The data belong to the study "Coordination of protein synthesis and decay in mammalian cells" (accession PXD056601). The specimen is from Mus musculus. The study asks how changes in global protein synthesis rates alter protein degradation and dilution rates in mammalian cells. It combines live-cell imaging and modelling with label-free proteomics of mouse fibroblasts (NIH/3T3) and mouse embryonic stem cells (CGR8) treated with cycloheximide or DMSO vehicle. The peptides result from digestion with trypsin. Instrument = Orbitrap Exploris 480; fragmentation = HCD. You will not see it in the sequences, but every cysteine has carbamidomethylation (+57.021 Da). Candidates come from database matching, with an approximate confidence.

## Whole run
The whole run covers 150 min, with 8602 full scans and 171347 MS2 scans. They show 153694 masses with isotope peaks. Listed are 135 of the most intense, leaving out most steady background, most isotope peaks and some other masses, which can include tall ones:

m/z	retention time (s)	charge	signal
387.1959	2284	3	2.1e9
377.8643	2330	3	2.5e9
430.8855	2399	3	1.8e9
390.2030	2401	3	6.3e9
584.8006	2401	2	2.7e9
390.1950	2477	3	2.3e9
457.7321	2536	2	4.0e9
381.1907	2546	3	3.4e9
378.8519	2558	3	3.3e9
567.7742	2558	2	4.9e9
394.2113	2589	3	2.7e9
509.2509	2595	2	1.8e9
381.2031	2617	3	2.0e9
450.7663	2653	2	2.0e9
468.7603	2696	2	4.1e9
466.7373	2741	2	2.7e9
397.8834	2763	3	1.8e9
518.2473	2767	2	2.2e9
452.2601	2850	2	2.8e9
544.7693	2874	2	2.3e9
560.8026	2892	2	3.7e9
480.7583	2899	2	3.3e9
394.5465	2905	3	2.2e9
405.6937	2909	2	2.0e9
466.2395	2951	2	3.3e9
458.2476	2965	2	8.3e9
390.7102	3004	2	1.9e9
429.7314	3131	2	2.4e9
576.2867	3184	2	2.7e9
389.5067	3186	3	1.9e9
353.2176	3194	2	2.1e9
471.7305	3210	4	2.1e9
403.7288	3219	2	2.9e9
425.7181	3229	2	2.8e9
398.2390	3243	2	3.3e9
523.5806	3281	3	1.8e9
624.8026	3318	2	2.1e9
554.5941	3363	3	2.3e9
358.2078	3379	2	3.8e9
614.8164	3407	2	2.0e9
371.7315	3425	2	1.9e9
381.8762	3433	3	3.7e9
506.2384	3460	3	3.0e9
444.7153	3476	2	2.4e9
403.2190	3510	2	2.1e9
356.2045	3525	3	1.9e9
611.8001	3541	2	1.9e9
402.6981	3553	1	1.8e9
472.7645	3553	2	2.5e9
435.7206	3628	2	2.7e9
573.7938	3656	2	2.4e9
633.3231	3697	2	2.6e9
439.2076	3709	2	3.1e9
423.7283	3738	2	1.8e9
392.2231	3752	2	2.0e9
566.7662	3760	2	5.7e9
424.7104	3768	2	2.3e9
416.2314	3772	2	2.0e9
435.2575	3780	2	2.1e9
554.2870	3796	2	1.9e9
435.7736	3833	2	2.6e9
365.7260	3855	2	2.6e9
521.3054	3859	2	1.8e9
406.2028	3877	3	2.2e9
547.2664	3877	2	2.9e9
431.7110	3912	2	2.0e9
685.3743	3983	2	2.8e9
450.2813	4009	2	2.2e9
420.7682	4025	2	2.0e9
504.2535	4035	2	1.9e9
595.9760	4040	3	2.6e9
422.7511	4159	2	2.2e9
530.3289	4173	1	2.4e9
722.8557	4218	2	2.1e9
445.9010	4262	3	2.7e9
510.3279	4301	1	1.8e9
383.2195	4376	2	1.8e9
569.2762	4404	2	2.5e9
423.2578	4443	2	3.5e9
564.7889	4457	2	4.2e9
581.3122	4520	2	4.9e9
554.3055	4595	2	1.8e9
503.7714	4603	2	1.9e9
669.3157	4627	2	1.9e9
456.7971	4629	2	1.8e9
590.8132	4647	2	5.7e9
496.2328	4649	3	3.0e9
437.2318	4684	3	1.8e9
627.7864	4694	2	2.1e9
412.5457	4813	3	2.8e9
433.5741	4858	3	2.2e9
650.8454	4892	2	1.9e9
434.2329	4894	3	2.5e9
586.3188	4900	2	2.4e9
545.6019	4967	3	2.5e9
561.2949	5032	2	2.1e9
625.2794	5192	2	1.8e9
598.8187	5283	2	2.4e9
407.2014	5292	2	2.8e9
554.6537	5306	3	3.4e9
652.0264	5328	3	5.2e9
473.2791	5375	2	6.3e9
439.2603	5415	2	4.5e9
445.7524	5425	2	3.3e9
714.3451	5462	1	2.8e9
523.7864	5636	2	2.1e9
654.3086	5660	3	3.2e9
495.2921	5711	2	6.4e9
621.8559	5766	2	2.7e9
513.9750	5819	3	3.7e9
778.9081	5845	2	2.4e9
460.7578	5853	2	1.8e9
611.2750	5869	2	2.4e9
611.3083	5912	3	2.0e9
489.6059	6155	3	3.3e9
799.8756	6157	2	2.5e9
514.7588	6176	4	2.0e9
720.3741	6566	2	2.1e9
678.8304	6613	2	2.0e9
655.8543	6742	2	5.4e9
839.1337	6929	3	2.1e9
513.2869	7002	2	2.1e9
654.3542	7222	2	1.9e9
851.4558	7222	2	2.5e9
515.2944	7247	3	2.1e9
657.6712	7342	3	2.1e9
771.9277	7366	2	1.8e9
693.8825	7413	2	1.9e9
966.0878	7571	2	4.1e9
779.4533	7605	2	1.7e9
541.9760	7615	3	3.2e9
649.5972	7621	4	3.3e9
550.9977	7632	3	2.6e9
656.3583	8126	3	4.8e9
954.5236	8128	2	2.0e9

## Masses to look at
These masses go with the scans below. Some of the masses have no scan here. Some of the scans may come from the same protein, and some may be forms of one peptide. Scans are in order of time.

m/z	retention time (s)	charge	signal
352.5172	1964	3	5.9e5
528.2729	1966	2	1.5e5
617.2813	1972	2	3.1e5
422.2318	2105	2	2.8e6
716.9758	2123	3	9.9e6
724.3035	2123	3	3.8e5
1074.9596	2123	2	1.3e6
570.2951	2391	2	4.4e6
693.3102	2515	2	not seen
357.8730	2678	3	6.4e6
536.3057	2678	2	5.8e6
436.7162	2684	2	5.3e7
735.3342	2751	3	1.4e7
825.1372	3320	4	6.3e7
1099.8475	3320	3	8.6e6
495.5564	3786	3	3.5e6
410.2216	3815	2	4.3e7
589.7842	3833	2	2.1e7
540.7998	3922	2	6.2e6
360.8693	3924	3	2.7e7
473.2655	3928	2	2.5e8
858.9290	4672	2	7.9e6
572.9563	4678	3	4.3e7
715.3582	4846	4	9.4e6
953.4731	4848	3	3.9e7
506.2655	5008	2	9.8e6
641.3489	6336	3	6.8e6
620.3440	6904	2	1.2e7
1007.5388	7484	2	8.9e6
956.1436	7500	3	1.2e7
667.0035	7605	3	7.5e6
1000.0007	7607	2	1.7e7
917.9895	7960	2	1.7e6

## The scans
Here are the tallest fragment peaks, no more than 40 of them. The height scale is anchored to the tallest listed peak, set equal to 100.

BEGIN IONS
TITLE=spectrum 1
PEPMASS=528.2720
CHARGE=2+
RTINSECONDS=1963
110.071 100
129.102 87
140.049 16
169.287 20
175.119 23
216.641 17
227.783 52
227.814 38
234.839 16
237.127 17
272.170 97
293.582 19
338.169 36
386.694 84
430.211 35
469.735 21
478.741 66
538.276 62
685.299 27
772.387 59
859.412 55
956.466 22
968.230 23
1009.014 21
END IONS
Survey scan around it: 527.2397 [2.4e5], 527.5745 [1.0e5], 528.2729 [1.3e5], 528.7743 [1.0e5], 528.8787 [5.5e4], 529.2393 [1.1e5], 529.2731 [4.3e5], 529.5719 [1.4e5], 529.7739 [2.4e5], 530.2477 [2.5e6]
Ions assigned: 110.071 -> Imm-H; 175.119 -> y1; 272.170 -> y2; 338.169 -> y5(2+); 386.694 -> y6(2+); 430.211 -> y7(2+); 469.735 -> y8-H2O(2+); 478.741 -> y8(2+); 538.276 -> y4; 685.299 -> int(PSPHHE); 772.387 -> y6; 859.412 -> y7; 956.466 -> y8
Shortlist:
1) VPSPHHEPR 0.99

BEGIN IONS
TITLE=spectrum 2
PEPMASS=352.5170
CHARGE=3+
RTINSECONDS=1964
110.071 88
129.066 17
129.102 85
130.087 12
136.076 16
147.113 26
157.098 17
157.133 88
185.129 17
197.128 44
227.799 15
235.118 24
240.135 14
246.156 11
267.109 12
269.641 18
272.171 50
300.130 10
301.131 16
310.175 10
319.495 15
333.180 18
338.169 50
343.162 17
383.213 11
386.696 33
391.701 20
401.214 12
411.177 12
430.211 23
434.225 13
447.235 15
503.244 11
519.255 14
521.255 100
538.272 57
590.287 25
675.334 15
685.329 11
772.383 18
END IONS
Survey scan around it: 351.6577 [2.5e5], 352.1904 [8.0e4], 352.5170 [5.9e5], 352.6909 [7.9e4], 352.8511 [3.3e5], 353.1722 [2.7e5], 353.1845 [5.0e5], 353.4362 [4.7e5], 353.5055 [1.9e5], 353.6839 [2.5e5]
The same neutral mass as scan 1, in a different charge state and at about the same time. The peaks in common include scan 1's y2, y4, y5(2+), y6, y6(2+) and y7(2+).
Ions assigned: 110.071 -> Imm-H; 197.128 -> b2; 235.118 -> int(PH); 267.109 -> int(HE); 269.641 -> y4(2+); 272.171 -> y2; 319.495 -> y8(3+); 338.169 -> y5(2+); 386.696 -> y6(2+); 401.214 -> y3; 430.211 -> y7(2+); 538.272 -> y4; 675.334 -> y5; 772.383 -> y6
Shortlist:
1) VPSPHHEPR 0.99

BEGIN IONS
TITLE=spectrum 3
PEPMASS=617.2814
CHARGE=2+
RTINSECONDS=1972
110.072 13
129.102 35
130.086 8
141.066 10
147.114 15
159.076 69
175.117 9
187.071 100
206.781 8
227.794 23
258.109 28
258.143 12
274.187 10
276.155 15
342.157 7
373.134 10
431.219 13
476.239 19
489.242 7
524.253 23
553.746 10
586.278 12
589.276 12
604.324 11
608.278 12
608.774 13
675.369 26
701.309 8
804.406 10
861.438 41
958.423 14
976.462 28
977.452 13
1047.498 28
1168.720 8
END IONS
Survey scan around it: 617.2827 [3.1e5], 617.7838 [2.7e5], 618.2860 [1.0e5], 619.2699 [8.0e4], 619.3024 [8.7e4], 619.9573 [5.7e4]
Ions assigned: 129.102 -> y1-H2O; 130.086 -> y1-NH3; 147.114 -> y1; 159.076 -> a2; 187.071 -> b2; 258.109 -> b3; 258.143 -> y2-H2O; 276.155 -> y2; 373.134 -> b4; 431.219 -> y8(2+); 476.239 -> y4; 524.253 -> y10(2+); 604.324 -> y5; 608.278 -> precursor-H2O(2+); 608.774 -> precursor-NH3(2+); 675.369 -> y6; 804.406 -> y7; 861.438 -> y8; 958.423 -> b10; 976.462 -> y9; 1047.498 -> y10
Shortlist:
1) DAADGEAKAEEK 0.99

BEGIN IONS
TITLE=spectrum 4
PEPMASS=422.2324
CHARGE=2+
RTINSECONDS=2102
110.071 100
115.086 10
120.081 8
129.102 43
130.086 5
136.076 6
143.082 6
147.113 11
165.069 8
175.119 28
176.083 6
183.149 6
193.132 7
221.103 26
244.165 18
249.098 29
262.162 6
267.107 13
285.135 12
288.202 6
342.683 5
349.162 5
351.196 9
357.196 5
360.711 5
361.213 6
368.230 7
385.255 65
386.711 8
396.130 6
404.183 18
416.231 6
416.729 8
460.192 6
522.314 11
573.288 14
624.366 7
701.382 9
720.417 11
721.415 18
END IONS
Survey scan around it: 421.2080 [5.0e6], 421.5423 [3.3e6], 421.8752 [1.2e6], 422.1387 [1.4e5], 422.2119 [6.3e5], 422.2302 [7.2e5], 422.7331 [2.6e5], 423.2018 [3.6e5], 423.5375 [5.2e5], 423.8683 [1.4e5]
Ions assigned: 115.086 -> a2; 129.102 -> y1-H2O; 130.086 -> y1-NH3; 143.082 -> b2; 147.113 -> y1; 244.165 -> y2; 342.683 -> y6-NH3(2+); 351.196 -> y6(2+); 386.711 -> y7(2+); 573.288 -> y5; 701.382 -> y6
Shortlist:
1) AAKEEAPK 0.99

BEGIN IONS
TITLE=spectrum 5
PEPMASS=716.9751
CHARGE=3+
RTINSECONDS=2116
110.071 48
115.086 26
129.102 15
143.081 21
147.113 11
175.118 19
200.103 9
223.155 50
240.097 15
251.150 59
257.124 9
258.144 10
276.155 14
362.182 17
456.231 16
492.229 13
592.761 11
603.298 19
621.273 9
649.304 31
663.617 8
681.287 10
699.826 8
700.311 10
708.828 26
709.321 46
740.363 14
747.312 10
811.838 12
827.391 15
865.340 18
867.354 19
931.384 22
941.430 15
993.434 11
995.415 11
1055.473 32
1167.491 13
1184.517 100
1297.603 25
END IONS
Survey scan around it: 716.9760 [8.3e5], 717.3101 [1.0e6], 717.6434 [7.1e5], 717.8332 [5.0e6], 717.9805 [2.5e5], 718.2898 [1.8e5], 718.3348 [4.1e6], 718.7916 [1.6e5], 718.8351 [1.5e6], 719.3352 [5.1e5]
Ions assigned: 115.086 -> a2; 129.102 -> y1-H2O; 143.081 -> b2; 147.113 -> y1; 258.144 -> y2-H2O; 276.155 -> y2; 492.229 -> y4; 621.273 -> y5; 681.287 -> y11-NH3(2+); 700.311 -> b12(2+); 747.312 -> y12(2+); 811.838 -> y13(2+); 865.340 -> y7; 867.354 -> y14-NH3(2+); 931.384 -> y15-NH3(2+); 993.434 -> y8; 995.415 -> y16-NH3(2+)
Shortlist:
1) AAQQQEDQEQKDEESEEK 0.99
Further peaks fit a co-eluting peptide: HLENNSHFGSHR [z=2] - 175.118 -> y1; 251.150 -> b2; 456.231 -> y4; 603.298 -> y5; 740.363 -> y6; 827.391 -> y7; 941.430 -> y8; 1055.473 -> y9; 1184.517 -> y10; 1297.603 -> y11

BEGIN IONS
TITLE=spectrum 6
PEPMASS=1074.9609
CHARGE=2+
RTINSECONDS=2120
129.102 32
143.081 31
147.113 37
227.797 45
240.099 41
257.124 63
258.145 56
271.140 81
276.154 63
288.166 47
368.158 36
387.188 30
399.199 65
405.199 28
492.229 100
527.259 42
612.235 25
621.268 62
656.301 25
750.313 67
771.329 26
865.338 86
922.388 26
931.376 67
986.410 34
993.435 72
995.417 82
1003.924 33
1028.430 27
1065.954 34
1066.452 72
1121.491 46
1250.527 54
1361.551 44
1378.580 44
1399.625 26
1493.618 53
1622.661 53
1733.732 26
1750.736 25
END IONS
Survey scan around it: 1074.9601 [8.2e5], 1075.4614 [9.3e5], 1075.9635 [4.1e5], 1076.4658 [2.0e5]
The same neutral mass as scan 5, at another charge and at about the same time. Recurring here: scan 5's b2, y1, y2, y4, y5, y7 and y8.
Ions assigned: 129.102 -> y1-H2O; 143.081 -> b2; 147.113 -> y1; 257.124 -> int(QQ); 258.145 -> y2-H2O; 271.140 -> b3; 276.154 -> y2; 387.188 -> y3-H2O; 399.199 -> b4; 405.199 -> y3; 492.229 -> y4; 527.259 -> b5; 621.268 -> y5; 656.301 -> b6; 750.313 -> y6; 771.329 -> b7; 865.338 -> y7; 931.376 -> y15-NH3(2+); 993.435 -> y8; 995.417 -> y16-NH3(2+); 1003.924 -> y16(2+); 1028.430 -> b9; 1065.954 -> precursor-H2O(2+); 1066.452 -> precursor-NH3(2+); 1121.491 -> y9; 1250.527 -> y10; 1361.551 -> y11-NH3; 1378.580 -> y11; 1399.625 -> b12; 1493.618 -> y12; 1622.661 -> y13; 1750.736 -> y14
Shortlist:
1) AAQQQEDQEQKDEESEEK 0.99

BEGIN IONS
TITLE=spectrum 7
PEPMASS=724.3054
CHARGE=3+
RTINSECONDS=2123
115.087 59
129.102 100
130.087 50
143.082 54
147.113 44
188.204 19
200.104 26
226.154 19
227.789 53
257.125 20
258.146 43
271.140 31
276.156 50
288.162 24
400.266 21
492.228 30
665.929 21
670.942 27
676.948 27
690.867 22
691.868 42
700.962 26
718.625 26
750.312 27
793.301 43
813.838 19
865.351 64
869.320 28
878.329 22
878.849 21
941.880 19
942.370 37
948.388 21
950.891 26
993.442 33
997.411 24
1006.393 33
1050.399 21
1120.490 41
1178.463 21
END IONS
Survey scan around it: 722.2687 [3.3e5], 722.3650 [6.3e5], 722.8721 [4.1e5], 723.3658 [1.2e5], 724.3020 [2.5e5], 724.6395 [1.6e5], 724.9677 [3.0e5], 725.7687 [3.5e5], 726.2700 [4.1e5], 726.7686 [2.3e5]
Against scan 6, this peptide measures about 21.99 Da heavier. Recurring here: scan 6's b2, b3, y1, y2, y4, y6, y7 and y8. Moved by the same mass: that scan's b7 to 793.301, b9 to 1050.399.
Ions assigned: 115.087 -> a2; 129.102 -> y1-H2O; 130.087 -> y1-NH3; 143.082 -> b2; 147.113 -> y1; 200.104 -> int(AQ); 257.125 -> int(QQ); 258.146 -> y2-H2O; 271.140 -> b3; 276.156 -> y2; 492.228 -> y4; 676.948 -> y16(3+); 718.625 -> precursor-NH3(3+); 750.312 -> y6; 793.301 -> b7; 813.838 -> y13-H2O(2+); 865.351 -> y7; 878.329 -> y14-NH3(2+); 941.880 -> y15-H2O(2+); 942.370 -> y15-NH3(2+); 948.388 -> b16(2+); 950.891 -> y15(2+); 993.442 -> y8; 1006.393 -> y16-NH3(2+); 1050.399 -> b9; 1178.463 -> b10
Shortlist:
1) AAQQQEDQEQKDEESEEK with a sodium ion in place of a proton (+21.982 Da); the site is not settled 0.90

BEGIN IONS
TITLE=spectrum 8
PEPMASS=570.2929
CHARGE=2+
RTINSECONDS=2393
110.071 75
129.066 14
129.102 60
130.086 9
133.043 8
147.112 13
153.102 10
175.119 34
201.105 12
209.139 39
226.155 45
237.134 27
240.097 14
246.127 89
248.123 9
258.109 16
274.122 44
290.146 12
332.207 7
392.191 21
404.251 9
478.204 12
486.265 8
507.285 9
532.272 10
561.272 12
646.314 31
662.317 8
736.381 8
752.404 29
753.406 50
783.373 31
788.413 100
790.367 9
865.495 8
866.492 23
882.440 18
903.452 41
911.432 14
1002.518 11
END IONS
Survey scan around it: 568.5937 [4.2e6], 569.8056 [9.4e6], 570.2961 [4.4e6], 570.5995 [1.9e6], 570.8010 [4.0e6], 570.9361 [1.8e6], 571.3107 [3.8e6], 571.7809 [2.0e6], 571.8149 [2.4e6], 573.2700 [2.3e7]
Ions assigned: 110.071 -> Imm-H; 175.119 -> y1; 209.139 -> a2; 237.134 -> b2; 290.146 -> y2; 332.207 -> b3-H2O; 790.367 -> y7; 903.452 -> y8; 1002.518 -> y9
Shortlist:
1) HVIQSPSTDR 0.99

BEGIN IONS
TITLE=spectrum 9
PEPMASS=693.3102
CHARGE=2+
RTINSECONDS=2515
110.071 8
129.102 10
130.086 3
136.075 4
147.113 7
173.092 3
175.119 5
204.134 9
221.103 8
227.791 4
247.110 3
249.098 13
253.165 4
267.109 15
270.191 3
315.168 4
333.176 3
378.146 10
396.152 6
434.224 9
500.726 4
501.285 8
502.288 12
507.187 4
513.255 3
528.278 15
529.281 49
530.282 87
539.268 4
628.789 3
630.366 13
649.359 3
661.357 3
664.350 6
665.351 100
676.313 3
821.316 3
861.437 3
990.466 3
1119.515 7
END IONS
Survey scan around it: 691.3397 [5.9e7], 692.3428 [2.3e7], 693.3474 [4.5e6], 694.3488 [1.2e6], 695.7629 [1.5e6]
Ions assigned: 110.071 -> Imm-H; 129.102 -> y1-H2O; 130.086 -> y1-NH3; 147.113 -> y1; 204.134 -> y2; 249.098 -> b2-H2O; 267.109 -> b2; 315.168 -> y3-H2O; 333.176 -> y3; 396.152 -> b3; 434.224 -> y4; 507.187 -> b4-H2O; 530.282 -> y5-NH3; 628.789 -> y11(2+); 661.357 -> y6; 861.437 -> y8; 990.466 -> y9; 1119.515 -> y10
Shortlist:
1) EHEEAENITEGK 0.99

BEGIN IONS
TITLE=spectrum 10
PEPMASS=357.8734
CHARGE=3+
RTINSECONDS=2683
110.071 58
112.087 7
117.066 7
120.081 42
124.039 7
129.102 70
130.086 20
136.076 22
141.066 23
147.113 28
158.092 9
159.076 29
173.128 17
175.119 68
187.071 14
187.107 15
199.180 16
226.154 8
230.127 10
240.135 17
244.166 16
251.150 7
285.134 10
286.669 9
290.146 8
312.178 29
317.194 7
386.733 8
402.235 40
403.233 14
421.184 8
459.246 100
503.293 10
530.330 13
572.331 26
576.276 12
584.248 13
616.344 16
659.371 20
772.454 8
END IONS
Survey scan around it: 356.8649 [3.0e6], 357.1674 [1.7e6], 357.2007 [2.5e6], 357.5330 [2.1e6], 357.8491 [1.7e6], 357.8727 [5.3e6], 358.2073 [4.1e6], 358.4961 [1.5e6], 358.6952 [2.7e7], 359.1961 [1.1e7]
Ions assigned: 129.102 -> y1-H2O; 130.086 -> y1-NH3; 147.113 -> y1; 159.076 -> a2; 187.071 -> b2; 386.733 -> y7(2+); 402.235 -> y4; 530.330 -> y5; 659.371 -> y6; 772.454 -> y7
Shortlist:
1) GEIIEKPSAK 0.99

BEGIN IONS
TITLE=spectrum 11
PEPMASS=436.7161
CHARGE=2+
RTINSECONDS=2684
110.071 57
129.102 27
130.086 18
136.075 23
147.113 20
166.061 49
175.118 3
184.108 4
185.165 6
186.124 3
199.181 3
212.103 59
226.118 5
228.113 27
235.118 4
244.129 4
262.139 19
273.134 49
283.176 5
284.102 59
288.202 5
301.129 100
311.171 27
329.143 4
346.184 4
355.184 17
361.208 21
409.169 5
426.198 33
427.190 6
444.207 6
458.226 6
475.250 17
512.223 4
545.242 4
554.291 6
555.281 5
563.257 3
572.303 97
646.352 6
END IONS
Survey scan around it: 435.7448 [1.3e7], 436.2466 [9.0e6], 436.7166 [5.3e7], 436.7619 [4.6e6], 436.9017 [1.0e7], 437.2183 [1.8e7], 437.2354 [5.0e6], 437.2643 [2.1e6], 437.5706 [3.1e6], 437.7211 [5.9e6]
Ions assigned: 110.071 -> Imm-H; 129.102 -> y1-H2O; 130.086 -> y1-NH3; 136.075 -> Imm-Y; 147.113 -> y1; 184.108 -> int(PN-CO); 212.103 -> int(PN); 235.118 -> int(HP); 244.129 -> y2-H2O; 262.139 -> y2; 273.134 -> a2; 301.129 -> b2; 311.171 -> int(PNV); 329.143 -> int(NVD); 355.184 -> y6(2+); 361.208 -> y3; 426.198 -> int(PNVD); 458.226 -> y4-NH3; 475.250 -> y4; 512.223 -> b4; 554.291 -> y5-H2O; 555.281 -> y5-NH3; 572.303 -> y5
Shortlist:
1) YHPNVDK 0.99

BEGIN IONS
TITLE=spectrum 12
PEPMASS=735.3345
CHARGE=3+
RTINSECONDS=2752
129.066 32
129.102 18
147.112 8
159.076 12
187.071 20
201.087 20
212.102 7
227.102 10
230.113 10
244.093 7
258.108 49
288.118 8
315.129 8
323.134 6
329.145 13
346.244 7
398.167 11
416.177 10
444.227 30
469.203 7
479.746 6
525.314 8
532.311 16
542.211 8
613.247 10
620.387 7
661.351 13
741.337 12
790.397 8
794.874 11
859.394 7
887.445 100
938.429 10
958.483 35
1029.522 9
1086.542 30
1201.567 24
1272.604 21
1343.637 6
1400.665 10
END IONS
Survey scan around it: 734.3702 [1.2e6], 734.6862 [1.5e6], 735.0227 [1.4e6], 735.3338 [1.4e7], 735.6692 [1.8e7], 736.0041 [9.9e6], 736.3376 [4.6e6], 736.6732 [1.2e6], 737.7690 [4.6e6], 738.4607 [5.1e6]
Ions assigned: 129.066 -> b2; 129.102 -> y1-H2O; 147.112 -> y1; 159.076 -> int(AS); 187.071 -> int(GE); 201.087 -> int(EA); 227.102 -> int(PE); 230.113 -> a3; 244.093 -> int(ADG); 258.108 -> b3; 288.118 -> int(EAS); 315.129 -> int(GAAD); 329.145 -> b4; 346.244 -> y3; 398.167 -> b5-H2O; 416.177 -> b5; 444.227 -> y8(2+); 469.203 -> b6-H2O; 479.746 -> y9(2+); 532.311 -> y5; 542.211 -> int(PEEGE); 613.247 -> int(PEEGEA); 661.351 -> y6; 790.397 -> y7; 794.874 -> y17(2+); 859.394 -> y18(2+); 887.445 -> y8; 938.429 -> y20(2+); 958.483 -> y9; 1029.522 -> y10; 1086.542 -> y11; 1201.567 -> y12; 1272.604 -> y13; 1343.637 -> y14; 1400.665 -> y15
Shortlist:
1) AGEASAESTGAADGAAPEEGEAKK 0.99

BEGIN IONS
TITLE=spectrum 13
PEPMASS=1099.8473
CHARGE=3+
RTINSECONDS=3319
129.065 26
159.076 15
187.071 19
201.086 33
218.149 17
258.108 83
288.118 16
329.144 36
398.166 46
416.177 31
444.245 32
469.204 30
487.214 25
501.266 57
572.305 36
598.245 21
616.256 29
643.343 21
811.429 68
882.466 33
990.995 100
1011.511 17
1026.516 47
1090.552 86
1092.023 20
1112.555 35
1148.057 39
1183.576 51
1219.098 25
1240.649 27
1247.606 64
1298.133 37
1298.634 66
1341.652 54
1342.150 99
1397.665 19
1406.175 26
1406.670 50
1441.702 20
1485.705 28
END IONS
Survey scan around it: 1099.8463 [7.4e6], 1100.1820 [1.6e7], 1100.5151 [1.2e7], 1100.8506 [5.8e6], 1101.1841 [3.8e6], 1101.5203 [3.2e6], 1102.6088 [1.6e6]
Relative to scan 12, this peptide measures about 1093.54 Da heavier. Shared peaks include scan 12's b2, b3, b4 and b5. Moved by the same mass, divided by the ion's charge: that scan's y1 to 1240.649 (y13 here), y8(2+) to 990.995 (y20(2+) here), y9(2+) to 1026.516 (y21(2+) here), y17(2+) to 1341.652 (y29(2+) here), y18(2+) to 1406.175 (y30(2+) here).
Ions assigned: 129.065 -> b2; 159.076 -> int(AS); 187.071 -> int(GE); 201.086 -> int(EA); 218.149 -> y2; 258.108 -> b3; 288.118 -> int(EAS); 329.144 -> b4; 398.166 -> b5-H2O; 416.177 -> b5; 444.245 -> y4; 469.204 -> b6-H2O; 487.214 -> b6; 501.266 -> y5; 572.305 -> y6; 598.245 -> b7-H2O; 616.256 -> b7; 643.343 -> y7; 811.429 -> y9; 882.466 -> y10; 990.995 -> y20(2+); 1011.511 -> y11; 1026.516 -> y21(2+); 1090.552 -> y23(2+); 1112.555 -> y12; 1148.057 -> y24(2+); 1183.576 -> y25(2+); 1219.098 -> y26(2+); 1240.649 -> y13; 1247.606 -> y27(2+); 1298.133 -> y28(2+); 1298.634 -> y28(2+) iso1; 1341.652 -> y29(2+); 1342.150 -> y29(2+) iso1; 1397.665 -> y30-NH3(2+); 1406.175 -> y30(2+); 1406.670 -> y30(2+) iso1
Shortlist:
1) AGEASAESTGAADGAAPEEGEAKKTEAPAAAGPEAK 0.99

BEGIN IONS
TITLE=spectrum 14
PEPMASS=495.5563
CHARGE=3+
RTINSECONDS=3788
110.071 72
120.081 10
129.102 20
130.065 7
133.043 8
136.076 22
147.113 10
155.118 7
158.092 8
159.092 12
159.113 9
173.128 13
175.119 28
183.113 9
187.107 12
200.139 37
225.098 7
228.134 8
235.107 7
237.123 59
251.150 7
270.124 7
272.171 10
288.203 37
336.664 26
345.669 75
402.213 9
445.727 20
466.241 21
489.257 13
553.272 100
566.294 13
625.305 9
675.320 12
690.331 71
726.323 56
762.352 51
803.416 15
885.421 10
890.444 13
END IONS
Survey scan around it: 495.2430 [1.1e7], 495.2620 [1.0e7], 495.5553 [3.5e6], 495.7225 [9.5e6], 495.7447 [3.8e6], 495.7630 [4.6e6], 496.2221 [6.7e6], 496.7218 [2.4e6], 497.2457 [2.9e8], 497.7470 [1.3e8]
Ions assigned: 110.071 -> Imm-H; 158.092 -> y1-NH3; 159.092 -> Imm-W; 175.119 -> y1; 272.171 -> y2; 625.305 -> y5
Shortlist:
1) EWDDWKDTHPR 0.90

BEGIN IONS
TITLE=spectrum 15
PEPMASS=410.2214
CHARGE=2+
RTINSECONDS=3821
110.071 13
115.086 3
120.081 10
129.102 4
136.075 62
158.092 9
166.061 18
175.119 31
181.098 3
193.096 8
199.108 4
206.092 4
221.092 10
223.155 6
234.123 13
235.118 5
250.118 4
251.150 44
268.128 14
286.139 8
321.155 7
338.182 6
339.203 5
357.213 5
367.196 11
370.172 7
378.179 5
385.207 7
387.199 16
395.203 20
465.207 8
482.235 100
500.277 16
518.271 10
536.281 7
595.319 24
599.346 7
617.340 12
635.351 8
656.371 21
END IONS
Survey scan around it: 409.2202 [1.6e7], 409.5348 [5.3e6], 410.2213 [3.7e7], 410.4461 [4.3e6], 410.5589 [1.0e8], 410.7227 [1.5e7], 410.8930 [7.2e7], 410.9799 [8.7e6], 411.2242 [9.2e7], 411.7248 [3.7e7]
Ions assigned: 136.075 -> Imm-Y; 158.092 -> y1-NH3; 175.119 -> y1; 193.096 -> a2; 221.092 -> b2; 370.172 -> y3-NH3; 387.199 -> y3; 500.277 -> y4; 599.346 -> y5; 656.371 -> y6
Shortlist:
1) YGVLPDR 0.99

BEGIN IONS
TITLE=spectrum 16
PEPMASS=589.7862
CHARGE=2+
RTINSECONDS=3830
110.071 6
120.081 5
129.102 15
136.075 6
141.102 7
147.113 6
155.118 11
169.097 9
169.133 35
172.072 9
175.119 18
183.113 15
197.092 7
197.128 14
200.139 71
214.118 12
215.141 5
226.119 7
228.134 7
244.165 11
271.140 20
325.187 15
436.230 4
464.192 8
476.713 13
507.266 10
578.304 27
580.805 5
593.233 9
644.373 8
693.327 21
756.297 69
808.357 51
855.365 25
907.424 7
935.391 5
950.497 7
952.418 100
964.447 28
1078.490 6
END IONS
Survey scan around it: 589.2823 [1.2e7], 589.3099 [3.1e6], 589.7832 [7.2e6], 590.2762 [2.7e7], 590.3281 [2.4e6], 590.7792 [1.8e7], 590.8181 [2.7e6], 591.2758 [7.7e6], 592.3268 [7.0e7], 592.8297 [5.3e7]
Ions assigned: 120.081 -> Imm-F; 175.119 -> y1; 197.092 -> b2-NH3; 214.118 -> b2; 271.140 -> b3; 436.230 -> y3; 507.266 -> y4; 578.304 -> y5; 693.327 -> y6; 808.357 -> y7; 907.424 -> y8; 964.447 -> y9; 1078.490 -> y10
Shortlist:
1) VNGVDDAANFR at M+1 0.90
Further peaks fit a co-eluting peptide: NIPVYECER [z=2] - 228.134 -> b2; 325.187 -> b3; 464.192 -> y3; 593.233 -> y4; 756.297 -> y5; 855.365 -> y6; 952.418 -> y7

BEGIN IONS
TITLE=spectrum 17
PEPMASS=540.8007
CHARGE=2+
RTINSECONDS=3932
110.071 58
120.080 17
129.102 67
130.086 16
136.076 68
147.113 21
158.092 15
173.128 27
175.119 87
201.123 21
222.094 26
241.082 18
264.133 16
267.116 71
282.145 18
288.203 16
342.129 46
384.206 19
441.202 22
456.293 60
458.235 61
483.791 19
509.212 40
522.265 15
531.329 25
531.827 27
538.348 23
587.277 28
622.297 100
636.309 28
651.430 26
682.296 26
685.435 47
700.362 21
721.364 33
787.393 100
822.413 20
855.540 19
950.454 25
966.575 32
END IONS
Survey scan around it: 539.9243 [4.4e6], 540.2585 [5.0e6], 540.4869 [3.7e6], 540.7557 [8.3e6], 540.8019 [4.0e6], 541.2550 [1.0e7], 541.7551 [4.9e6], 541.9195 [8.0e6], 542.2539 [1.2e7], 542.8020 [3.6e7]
Ions assigned: 110.071 -> Imm-H; 136.076 -> Imm-Y; 158.092 -> y1-NH3; 175.119 -> y1; 288.203 -> y2; 538.348 -> y4; 651.430 -> y5
Shortlist:
1) EYHLLHLR 0.98

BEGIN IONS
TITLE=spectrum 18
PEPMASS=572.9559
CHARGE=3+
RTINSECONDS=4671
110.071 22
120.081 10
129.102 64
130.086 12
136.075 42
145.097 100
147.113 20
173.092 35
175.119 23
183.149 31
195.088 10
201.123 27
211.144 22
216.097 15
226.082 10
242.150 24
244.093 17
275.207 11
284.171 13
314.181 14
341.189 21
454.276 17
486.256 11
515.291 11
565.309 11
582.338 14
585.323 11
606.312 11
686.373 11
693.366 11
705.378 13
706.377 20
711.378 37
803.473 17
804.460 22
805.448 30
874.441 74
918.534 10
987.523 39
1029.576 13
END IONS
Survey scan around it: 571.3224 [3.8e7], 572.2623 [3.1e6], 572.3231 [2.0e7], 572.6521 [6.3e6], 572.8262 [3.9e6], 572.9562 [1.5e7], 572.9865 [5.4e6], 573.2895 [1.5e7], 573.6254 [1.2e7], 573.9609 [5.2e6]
Ions assigned: 110.071 -> Imm-H; 129.102 -> y1-H2O; 130.086 -> y1-NH3; 136.075 -> Imm-Y; 145.097 -> a2; 147.113 -> y1; 173.092 -> b2; 195.088 -> int(GH); 201.123 -> int(SL); 216.097 -> int(NE-CO); 226.082 -> int(NE-H2O); 242.150 -> int(QL); 244.093 -> int(NE); 284.171 -> y2; 341.189 -> y3; 454.276 -> y4; 565.309 -> y5-NH3; 582.338 -> y5; 585.323 -> y10-H2O(2+); 693.366 -> y6-H2O; 711.378 -> y6; 874.441 -> y7; 987.523 -> y8
Shortlist:
1) TANEGGSLLYEQLGHK 0.99

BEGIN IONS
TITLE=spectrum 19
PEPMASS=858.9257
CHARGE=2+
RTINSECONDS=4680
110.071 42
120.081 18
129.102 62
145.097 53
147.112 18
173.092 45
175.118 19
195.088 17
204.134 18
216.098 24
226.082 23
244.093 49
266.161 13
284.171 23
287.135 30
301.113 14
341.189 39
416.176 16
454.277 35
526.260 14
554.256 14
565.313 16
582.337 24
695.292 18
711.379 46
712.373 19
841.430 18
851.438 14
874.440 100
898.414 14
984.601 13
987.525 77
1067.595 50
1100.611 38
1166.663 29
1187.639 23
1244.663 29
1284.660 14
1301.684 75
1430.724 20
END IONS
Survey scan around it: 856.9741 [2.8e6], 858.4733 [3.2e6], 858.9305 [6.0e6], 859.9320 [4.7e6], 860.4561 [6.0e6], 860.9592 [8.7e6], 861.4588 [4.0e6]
Same neutral mass as scan 18, in a different charge state and at about the same time. Shared peaks include that scan's y1, y2, y3, y4, y5, y6, y7 and y8.
Ions assigned: 110.071 -> Imm-H; 129.102 -> y1-H2O; 145.097 -> a2; 147.112 -> y1; 173.092 -> b2; 195.088 -> int(GH); 216.098 -> int(NE-CO); 226.082 -> int(NE-H2O); 244.093 -> int(NE); 266.161 -> y2-H2O; 284.171 -> y2; 287.135 -> b3; 301.113 -> int(NEG); 341.189 -> y3; 416.176 -> b4; 454.277 -> y4; 565.313 -> y5-NH3; 582.337 -> y5; 711.379 -> y6; 874.440 -> y7; 987.525 -> y8; 1100.611 -> y9; 1187.639 -> y10; 1244.663 -> y11; 1284.660 -> y12-NH3; 1301.684 -> y12; 1430.724 -> y13
Shortlist:
1) TANEGGSLLYEQLGHK 0.90

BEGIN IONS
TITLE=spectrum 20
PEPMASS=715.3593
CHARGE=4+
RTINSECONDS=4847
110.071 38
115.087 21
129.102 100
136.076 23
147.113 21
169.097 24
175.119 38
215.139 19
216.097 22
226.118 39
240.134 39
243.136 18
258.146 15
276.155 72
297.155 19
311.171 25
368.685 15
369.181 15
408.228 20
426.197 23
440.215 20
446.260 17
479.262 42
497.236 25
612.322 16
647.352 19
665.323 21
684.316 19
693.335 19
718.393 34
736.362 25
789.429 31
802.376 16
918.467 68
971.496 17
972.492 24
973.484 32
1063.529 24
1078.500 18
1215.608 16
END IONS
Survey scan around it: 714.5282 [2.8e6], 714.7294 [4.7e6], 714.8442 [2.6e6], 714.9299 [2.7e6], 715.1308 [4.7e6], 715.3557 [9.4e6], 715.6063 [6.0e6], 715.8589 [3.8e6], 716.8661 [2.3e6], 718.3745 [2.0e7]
Ions assigned: 169.097 -> b2; 240.134 -> b3; 258.146 -> y2-H2O; 276.155 -> y2; 297.155 -> int(PQA); 311.171 -> int(APAA); 408.228 -> b5; 426.197 -> int(AEPQ); 440.215 -> int(PAAAE); 446.260 -> y4; 479.262 -> b6; 497.236 -> int(PQAEA); 647.352 -> b8; 665.323 -> y14-H2O(2+); 718.393 -> b9; 789.429 -> b10; 918.467 -> b11; 1063.529 -> y10
Shortlist:
1) APAPAAPAAAEPQAEAPAAAASSEQSVAVKE 0.90

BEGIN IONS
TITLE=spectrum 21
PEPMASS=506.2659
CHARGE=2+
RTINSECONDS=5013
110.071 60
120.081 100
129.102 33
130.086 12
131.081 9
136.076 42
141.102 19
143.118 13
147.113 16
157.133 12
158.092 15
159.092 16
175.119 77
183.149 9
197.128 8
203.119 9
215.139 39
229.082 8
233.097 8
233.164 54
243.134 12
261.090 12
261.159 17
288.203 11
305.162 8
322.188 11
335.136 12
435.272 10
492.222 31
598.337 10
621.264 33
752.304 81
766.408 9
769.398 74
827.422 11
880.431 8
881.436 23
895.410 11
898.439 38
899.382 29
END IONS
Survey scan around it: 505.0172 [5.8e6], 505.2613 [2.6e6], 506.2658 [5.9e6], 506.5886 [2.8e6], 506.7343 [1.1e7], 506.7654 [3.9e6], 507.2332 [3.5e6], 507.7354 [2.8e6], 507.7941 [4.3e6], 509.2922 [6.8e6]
Ions assigned: 120.081 -> Imm-F; 136.076 -> Imm-Y; 158.092 -> y1-NH3; 175.119 -> y1; 215.139 -> a2; 233.164 -> int(LF-CO); 243.134 -> b2; 261.159 -> int(LF); 305.162 -> y2-NH3; 322.188 -> y2; 335.136 -> int(GNY); 435.272 -> y3; 598.337 -> y4; 769.398 -> y6; 880.431 -> y7-H2O; 898.439 -> y7
Shortlist:
1) LEGNYLFR 0.99

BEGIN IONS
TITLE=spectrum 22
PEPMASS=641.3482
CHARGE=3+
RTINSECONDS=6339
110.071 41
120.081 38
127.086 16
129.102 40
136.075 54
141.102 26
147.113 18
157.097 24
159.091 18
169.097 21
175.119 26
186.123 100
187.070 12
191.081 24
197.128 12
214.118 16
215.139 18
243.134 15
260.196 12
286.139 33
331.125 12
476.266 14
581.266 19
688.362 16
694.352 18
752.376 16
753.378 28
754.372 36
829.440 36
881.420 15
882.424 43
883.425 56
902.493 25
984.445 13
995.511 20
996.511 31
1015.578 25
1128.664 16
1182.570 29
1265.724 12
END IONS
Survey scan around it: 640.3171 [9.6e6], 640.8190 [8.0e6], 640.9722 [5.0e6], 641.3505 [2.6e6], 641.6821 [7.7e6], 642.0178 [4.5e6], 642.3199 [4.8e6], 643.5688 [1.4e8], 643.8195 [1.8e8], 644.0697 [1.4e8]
Ions assigned: 110.071 -> Imm-H; 129.102 -> y1-H2O; 147.113 -> y1; 186.123 -> a2; 214.118 -> b2; 260.196 -> y2; 331.125 -> int(SDQ); 688.362 -> y6; 902.493 -> y8; 1015.578 -> y9; 1128.664 -> y10; 1265.724 -> y11
Shortlist:
1) NVSDQIHLITLANNELK 0.99
Further peaks fit a co-eluting peptide: VGEIEFEGLMR [z=2] - 157.097 -> b2; 175.119 -> y1; 286.139 -> b3; 476.266 -> y4; 752.376 -> y6; 881.420 -> y7

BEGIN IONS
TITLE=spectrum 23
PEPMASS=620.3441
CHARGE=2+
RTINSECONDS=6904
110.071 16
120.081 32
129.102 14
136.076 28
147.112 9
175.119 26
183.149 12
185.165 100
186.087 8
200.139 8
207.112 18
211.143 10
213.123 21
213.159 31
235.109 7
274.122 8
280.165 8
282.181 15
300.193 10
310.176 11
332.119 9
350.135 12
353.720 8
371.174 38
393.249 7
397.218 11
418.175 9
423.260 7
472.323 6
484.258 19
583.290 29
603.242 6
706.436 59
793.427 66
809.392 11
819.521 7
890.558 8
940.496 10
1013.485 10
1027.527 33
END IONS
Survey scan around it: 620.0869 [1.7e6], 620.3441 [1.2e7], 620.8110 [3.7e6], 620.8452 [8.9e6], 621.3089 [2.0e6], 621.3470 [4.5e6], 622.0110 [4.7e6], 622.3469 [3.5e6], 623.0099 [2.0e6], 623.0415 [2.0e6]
Ions assigned: 120.081 -> Imm-F; 129.102 -> y1-H2O; 136.076 -> Imm-Y; 147.112 -> y1; 183.149 -> int(PI-CO); 185.165 -> a2; 207.112 -> int(SF-CO); 211.143 -> int(PI); 213.159 -> b2; 235.109 -> int(SF); 274.122 -> int(IC); 282.181 -> b3-H2O; 300.193 -> b3; 310.176 -> y2; 371.174 -> int(PIC); 397.218 -> y6(2+); 423.260 -> y3; 484.258 -> int(PICI); 583.290 -> y4; 793.427 -> y6; 940.496 -> y7; 1027.527 -> y8
Shortlist:
1) LVSFPICIYK 0.99

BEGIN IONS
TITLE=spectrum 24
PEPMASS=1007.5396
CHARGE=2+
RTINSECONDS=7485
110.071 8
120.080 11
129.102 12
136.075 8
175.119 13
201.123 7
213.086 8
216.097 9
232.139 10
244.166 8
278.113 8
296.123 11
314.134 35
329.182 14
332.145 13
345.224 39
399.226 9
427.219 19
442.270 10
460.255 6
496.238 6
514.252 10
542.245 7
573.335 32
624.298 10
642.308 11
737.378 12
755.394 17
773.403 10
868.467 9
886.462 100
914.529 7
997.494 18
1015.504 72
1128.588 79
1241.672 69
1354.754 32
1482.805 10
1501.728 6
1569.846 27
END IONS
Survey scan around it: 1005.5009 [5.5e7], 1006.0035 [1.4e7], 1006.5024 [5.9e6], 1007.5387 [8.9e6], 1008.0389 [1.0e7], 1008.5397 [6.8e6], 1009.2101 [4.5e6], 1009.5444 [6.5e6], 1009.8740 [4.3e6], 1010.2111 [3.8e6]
Ions assigned: 175.119 -> y1; 201.123 -> int(IS); 213.086 -> b2-H2O; 216.097 -> int(SQ); 232.139 -> y2; 314.134 -> b3-H2O; 329.182 -> int(ISQ); 332.145 -> b3; 345.224 -> y3; 399.226 -> int(LDIG); 427.219 -> b4-H2O; 460.255 -> y4; 514.252 -> b5-H2O; 542.245 -> int(PTDLD); 573.335 -> y5; 642.308 -> b6-H2O; 755.394 -> b7-H2O; 773.403 -> b7; 886.462 -> y8; 997.494 -> y9-H2O; 1015.504 -> y9; 1128.588 -> y10; 1241.672 -> y11; 1354.754 -> y12; 1482.805 -> y13; 1569.846 -> y14
Shortlist:
1) ETTISQLLIEPTDLDIGR 0.99

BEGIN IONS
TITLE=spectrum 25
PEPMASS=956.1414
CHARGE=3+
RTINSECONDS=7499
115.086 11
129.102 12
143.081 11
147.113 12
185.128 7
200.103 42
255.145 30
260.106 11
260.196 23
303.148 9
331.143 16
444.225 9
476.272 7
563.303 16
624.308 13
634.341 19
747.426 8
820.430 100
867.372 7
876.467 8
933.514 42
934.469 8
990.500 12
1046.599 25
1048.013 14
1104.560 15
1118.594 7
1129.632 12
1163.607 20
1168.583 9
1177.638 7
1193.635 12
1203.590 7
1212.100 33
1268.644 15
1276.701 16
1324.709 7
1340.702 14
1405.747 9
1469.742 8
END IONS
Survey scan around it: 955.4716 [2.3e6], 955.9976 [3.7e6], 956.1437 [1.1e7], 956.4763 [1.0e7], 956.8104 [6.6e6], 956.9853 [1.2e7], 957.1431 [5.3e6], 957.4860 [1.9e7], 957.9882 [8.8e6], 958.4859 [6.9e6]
Ions assigned: 115.086 -> a2; 129.102 -> y1-H2O; 143.081 -> b2; 147.113 -> y1; 200.103 -> b3; 260.106 -> int(AGM); 260.196 -> y2; 303.148 -> a4; 331.143 -> b4; 444.225 -> b5; 476.272 -> y4; 563.303 -> y5; 634.341 -> y6; 747.426 -> y7; 876.467 -> y8; 990.500 -> y17(2+); 1048.013 -> y18(2+); 1104.560 -> y19(2+); 1118.594 -> y10; 1168.583 -> y20(2+); 1203.590 -> y21-NH3(2+); 1212.100 -> y21(2+); 1268.644 -> y22(2+)
Shortlist:
1) AAGMLSQLDLFSRNEDLEEIASTDLK 0.99
Further peaks fit a co-eluting peptide: LAMQEFM[Oxidation]ILPVGASSFR [z=2] - 185.128 -> b2; 624.308 -> y6; 820.430 -> y8; 867.372 -> b7; 933.514 -> y9; 1046.599 -> y10; 1193.635 -> y11; 1340.702 -> y12; 1469.742 -> y13

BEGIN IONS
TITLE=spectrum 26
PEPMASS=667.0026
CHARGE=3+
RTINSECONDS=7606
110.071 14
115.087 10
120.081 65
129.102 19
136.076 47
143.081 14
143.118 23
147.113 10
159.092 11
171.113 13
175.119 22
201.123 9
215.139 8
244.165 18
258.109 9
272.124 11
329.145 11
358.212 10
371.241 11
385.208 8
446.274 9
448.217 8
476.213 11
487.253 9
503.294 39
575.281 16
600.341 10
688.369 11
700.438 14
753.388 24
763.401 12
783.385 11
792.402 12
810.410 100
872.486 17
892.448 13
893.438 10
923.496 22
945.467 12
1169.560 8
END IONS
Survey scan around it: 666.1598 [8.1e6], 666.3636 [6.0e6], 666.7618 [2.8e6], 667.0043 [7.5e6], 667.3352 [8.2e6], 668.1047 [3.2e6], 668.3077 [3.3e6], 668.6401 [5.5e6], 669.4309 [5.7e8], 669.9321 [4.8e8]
Ions assigned: 115.087 -> int(AA-CO); 120.081 -> Imm-F; 136.076 -> Imm-Y; 143.081 -> int(AA); 143.118 -> int(LG-CO); 171.113 -> int(LG); 175.119 -> y1; 201.123 -> int(SL); 258.109 -> int(AAD); 329.145 -> int(DGGV); 446.274 -> y4; 448.217 -> a5; 476.213 -> b5; 503.294 -> y5; 575.281 -> b6; 688.369 -> b7; 753.388 -> y7; 792.402 -> y8-H2O; 810.410 -> y8; 923.496 -> y9; 945.467 -> b10; 1169.560 -> y11
Shortlist:
1) FDGGVVIAADMLGSYGSLAR 0.99

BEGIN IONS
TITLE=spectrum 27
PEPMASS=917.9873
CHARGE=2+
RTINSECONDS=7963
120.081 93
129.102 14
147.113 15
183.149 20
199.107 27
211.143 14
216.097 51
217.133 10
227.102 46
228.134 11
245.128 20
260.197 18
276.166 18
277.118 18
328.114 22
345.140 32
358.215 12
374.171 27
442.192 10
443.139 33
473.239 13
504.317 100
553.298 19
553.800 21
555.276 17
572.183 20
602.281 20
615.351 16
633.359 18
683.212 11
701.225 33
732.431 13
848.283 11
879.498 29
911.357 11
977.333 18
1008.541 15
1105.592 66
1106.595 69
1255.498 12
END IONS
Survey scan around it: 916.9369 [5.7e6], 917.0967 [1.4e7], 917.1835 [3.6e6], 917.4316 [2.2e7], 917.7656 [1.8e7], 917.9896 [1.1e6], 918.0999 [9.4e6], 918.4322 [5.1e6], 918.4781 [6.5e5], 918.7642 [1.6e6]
Ions assigned: 228.134 -> b2
Shortlist:
1) VQDLISYVVNMGLIDR 0.45
2) PLELQVM[Oxidation]ESSVLSKMK 0.25
Another sequence also explains some of the peaks.

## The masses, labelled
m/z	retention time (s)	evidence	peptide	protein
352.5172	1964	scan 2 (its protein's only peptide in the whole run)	VPSPHHEPR	Rhbdf1 (rests on one peptide)
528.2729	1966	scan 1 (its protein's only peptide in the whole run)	VPSPHHEPR	Rhbdf1 (rests on one peptide)
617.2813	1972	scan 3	DAADGEAKAEEK	Basp1
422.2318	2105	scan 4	AAKEEAPK	Basp1
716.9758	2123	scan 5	AAQQQEDQEQKDEESEEK	Igbp1
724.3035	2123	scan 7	AAQQQEDQEQKDEESEEK, carrying a sodium ion in place of a proton (+21.982 Da) at an undetermined site	Igbp1
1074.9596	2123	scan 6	AAQQQEDQEQKDEESEEK	Igbp1
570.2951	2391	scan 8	HVIQSPSTDR	Scaper
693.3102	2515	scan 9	EHEEAENITEGK	Slc12a6
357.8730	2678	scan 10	GEIIEKPSAK	Slc12a6
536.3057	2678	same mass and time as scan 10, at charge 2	GEIIEKPSAK	Slc12a6
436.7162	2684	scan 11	YHPNVDK	Ube2n
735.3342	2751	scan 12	AGEASAESTGAADGAAPEEGEAKK	Basp1
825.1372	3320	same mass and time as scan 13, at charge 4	AGEASAESTGAADGAAPEEGEAKKTEAPAAAGPEAK	Basp1
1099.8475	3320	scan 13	AGEASAESTGAADGAAPEEGEAKKTEAPAAAGPEAK	Basp1
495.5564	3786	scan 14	EWDDWKDTHPR	Igbp1 (or a close relative)
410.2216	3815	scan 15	YGVLPDR	Igbp1
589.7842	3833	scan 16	VNGVDDAANFR at M+1	-
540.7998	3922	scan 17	EYHLLHLR	Igbp1
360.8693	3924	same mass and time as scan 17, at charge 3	EYHLLHLR	Igbp1
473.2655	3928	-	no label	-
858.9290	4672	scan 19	TANEGGSLLYEQLGHK	Slc38a2
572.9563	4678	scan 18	TANEGGSLLYEQLGHK	Slc38a2
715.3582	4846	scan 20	APAPAAPAAAEPQAEAPAAAASSEQSVAVKE	Basp1
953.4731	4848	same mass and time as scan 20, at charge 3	APAPAAPAAAEPQAEAPAAAASSEQSVAVKE	Basp1
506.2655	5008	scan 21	LEGNYLFR	Lrrc20
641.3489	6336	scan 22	NVSDQIHLITLANNELK	Lrrc20
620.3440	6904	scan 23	LVSFPICIYK	Lrrc20
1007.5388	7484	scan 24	ETTISQLLIEPTDLDIGR	Kirrel1
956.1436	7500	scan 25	AAGMLSQLDLFSRNEDLEEIASTDLK	Igbp1
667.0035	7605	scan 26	FDGGVVIAADMLGSYGSLAR	Psmb4
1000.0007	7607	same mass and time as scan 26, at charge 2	FDGGVVIAADMLGSYGSLAR	Psmb4
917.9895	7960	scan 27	VQDLISYVVNMGLIDR (only a guess)	Scaper, if the peptide is right

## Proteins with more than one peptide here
- Scans 3, 4, 12, 13 and 20: 5 peptides of Brain acid soluble protein 1 (Basp1, Q91XV3). These scans cover residues 61-72, 79-86, 124-159 and 196-226 of its 226 residues.
- Scans 5, 6, 7, 14, 15, 17 and 25: 5 peptides of Immunoglobulin-binding protein 1 (Igbp1, Q61249). These scans cover residues 53-78, 192-199, 278-284, 297-314 and 321-331 of its 340 residues. 1 of the peptides could also come from a close relative.
- Scans 9 and 10: 2 peptides of Solute carrier family 12 member 6 (Slc12a6, Q924N4). These scans cover residues 165-176 and 455-464 of its 1150 residues.
- Scans 21, 22 and 23: 3 peptides of Leucine-rich repeat-containing protein 20 (Lrrc20, Q8CI70). These scans cover residues 34-43, 47-63 and 81-88 of its 184 residues.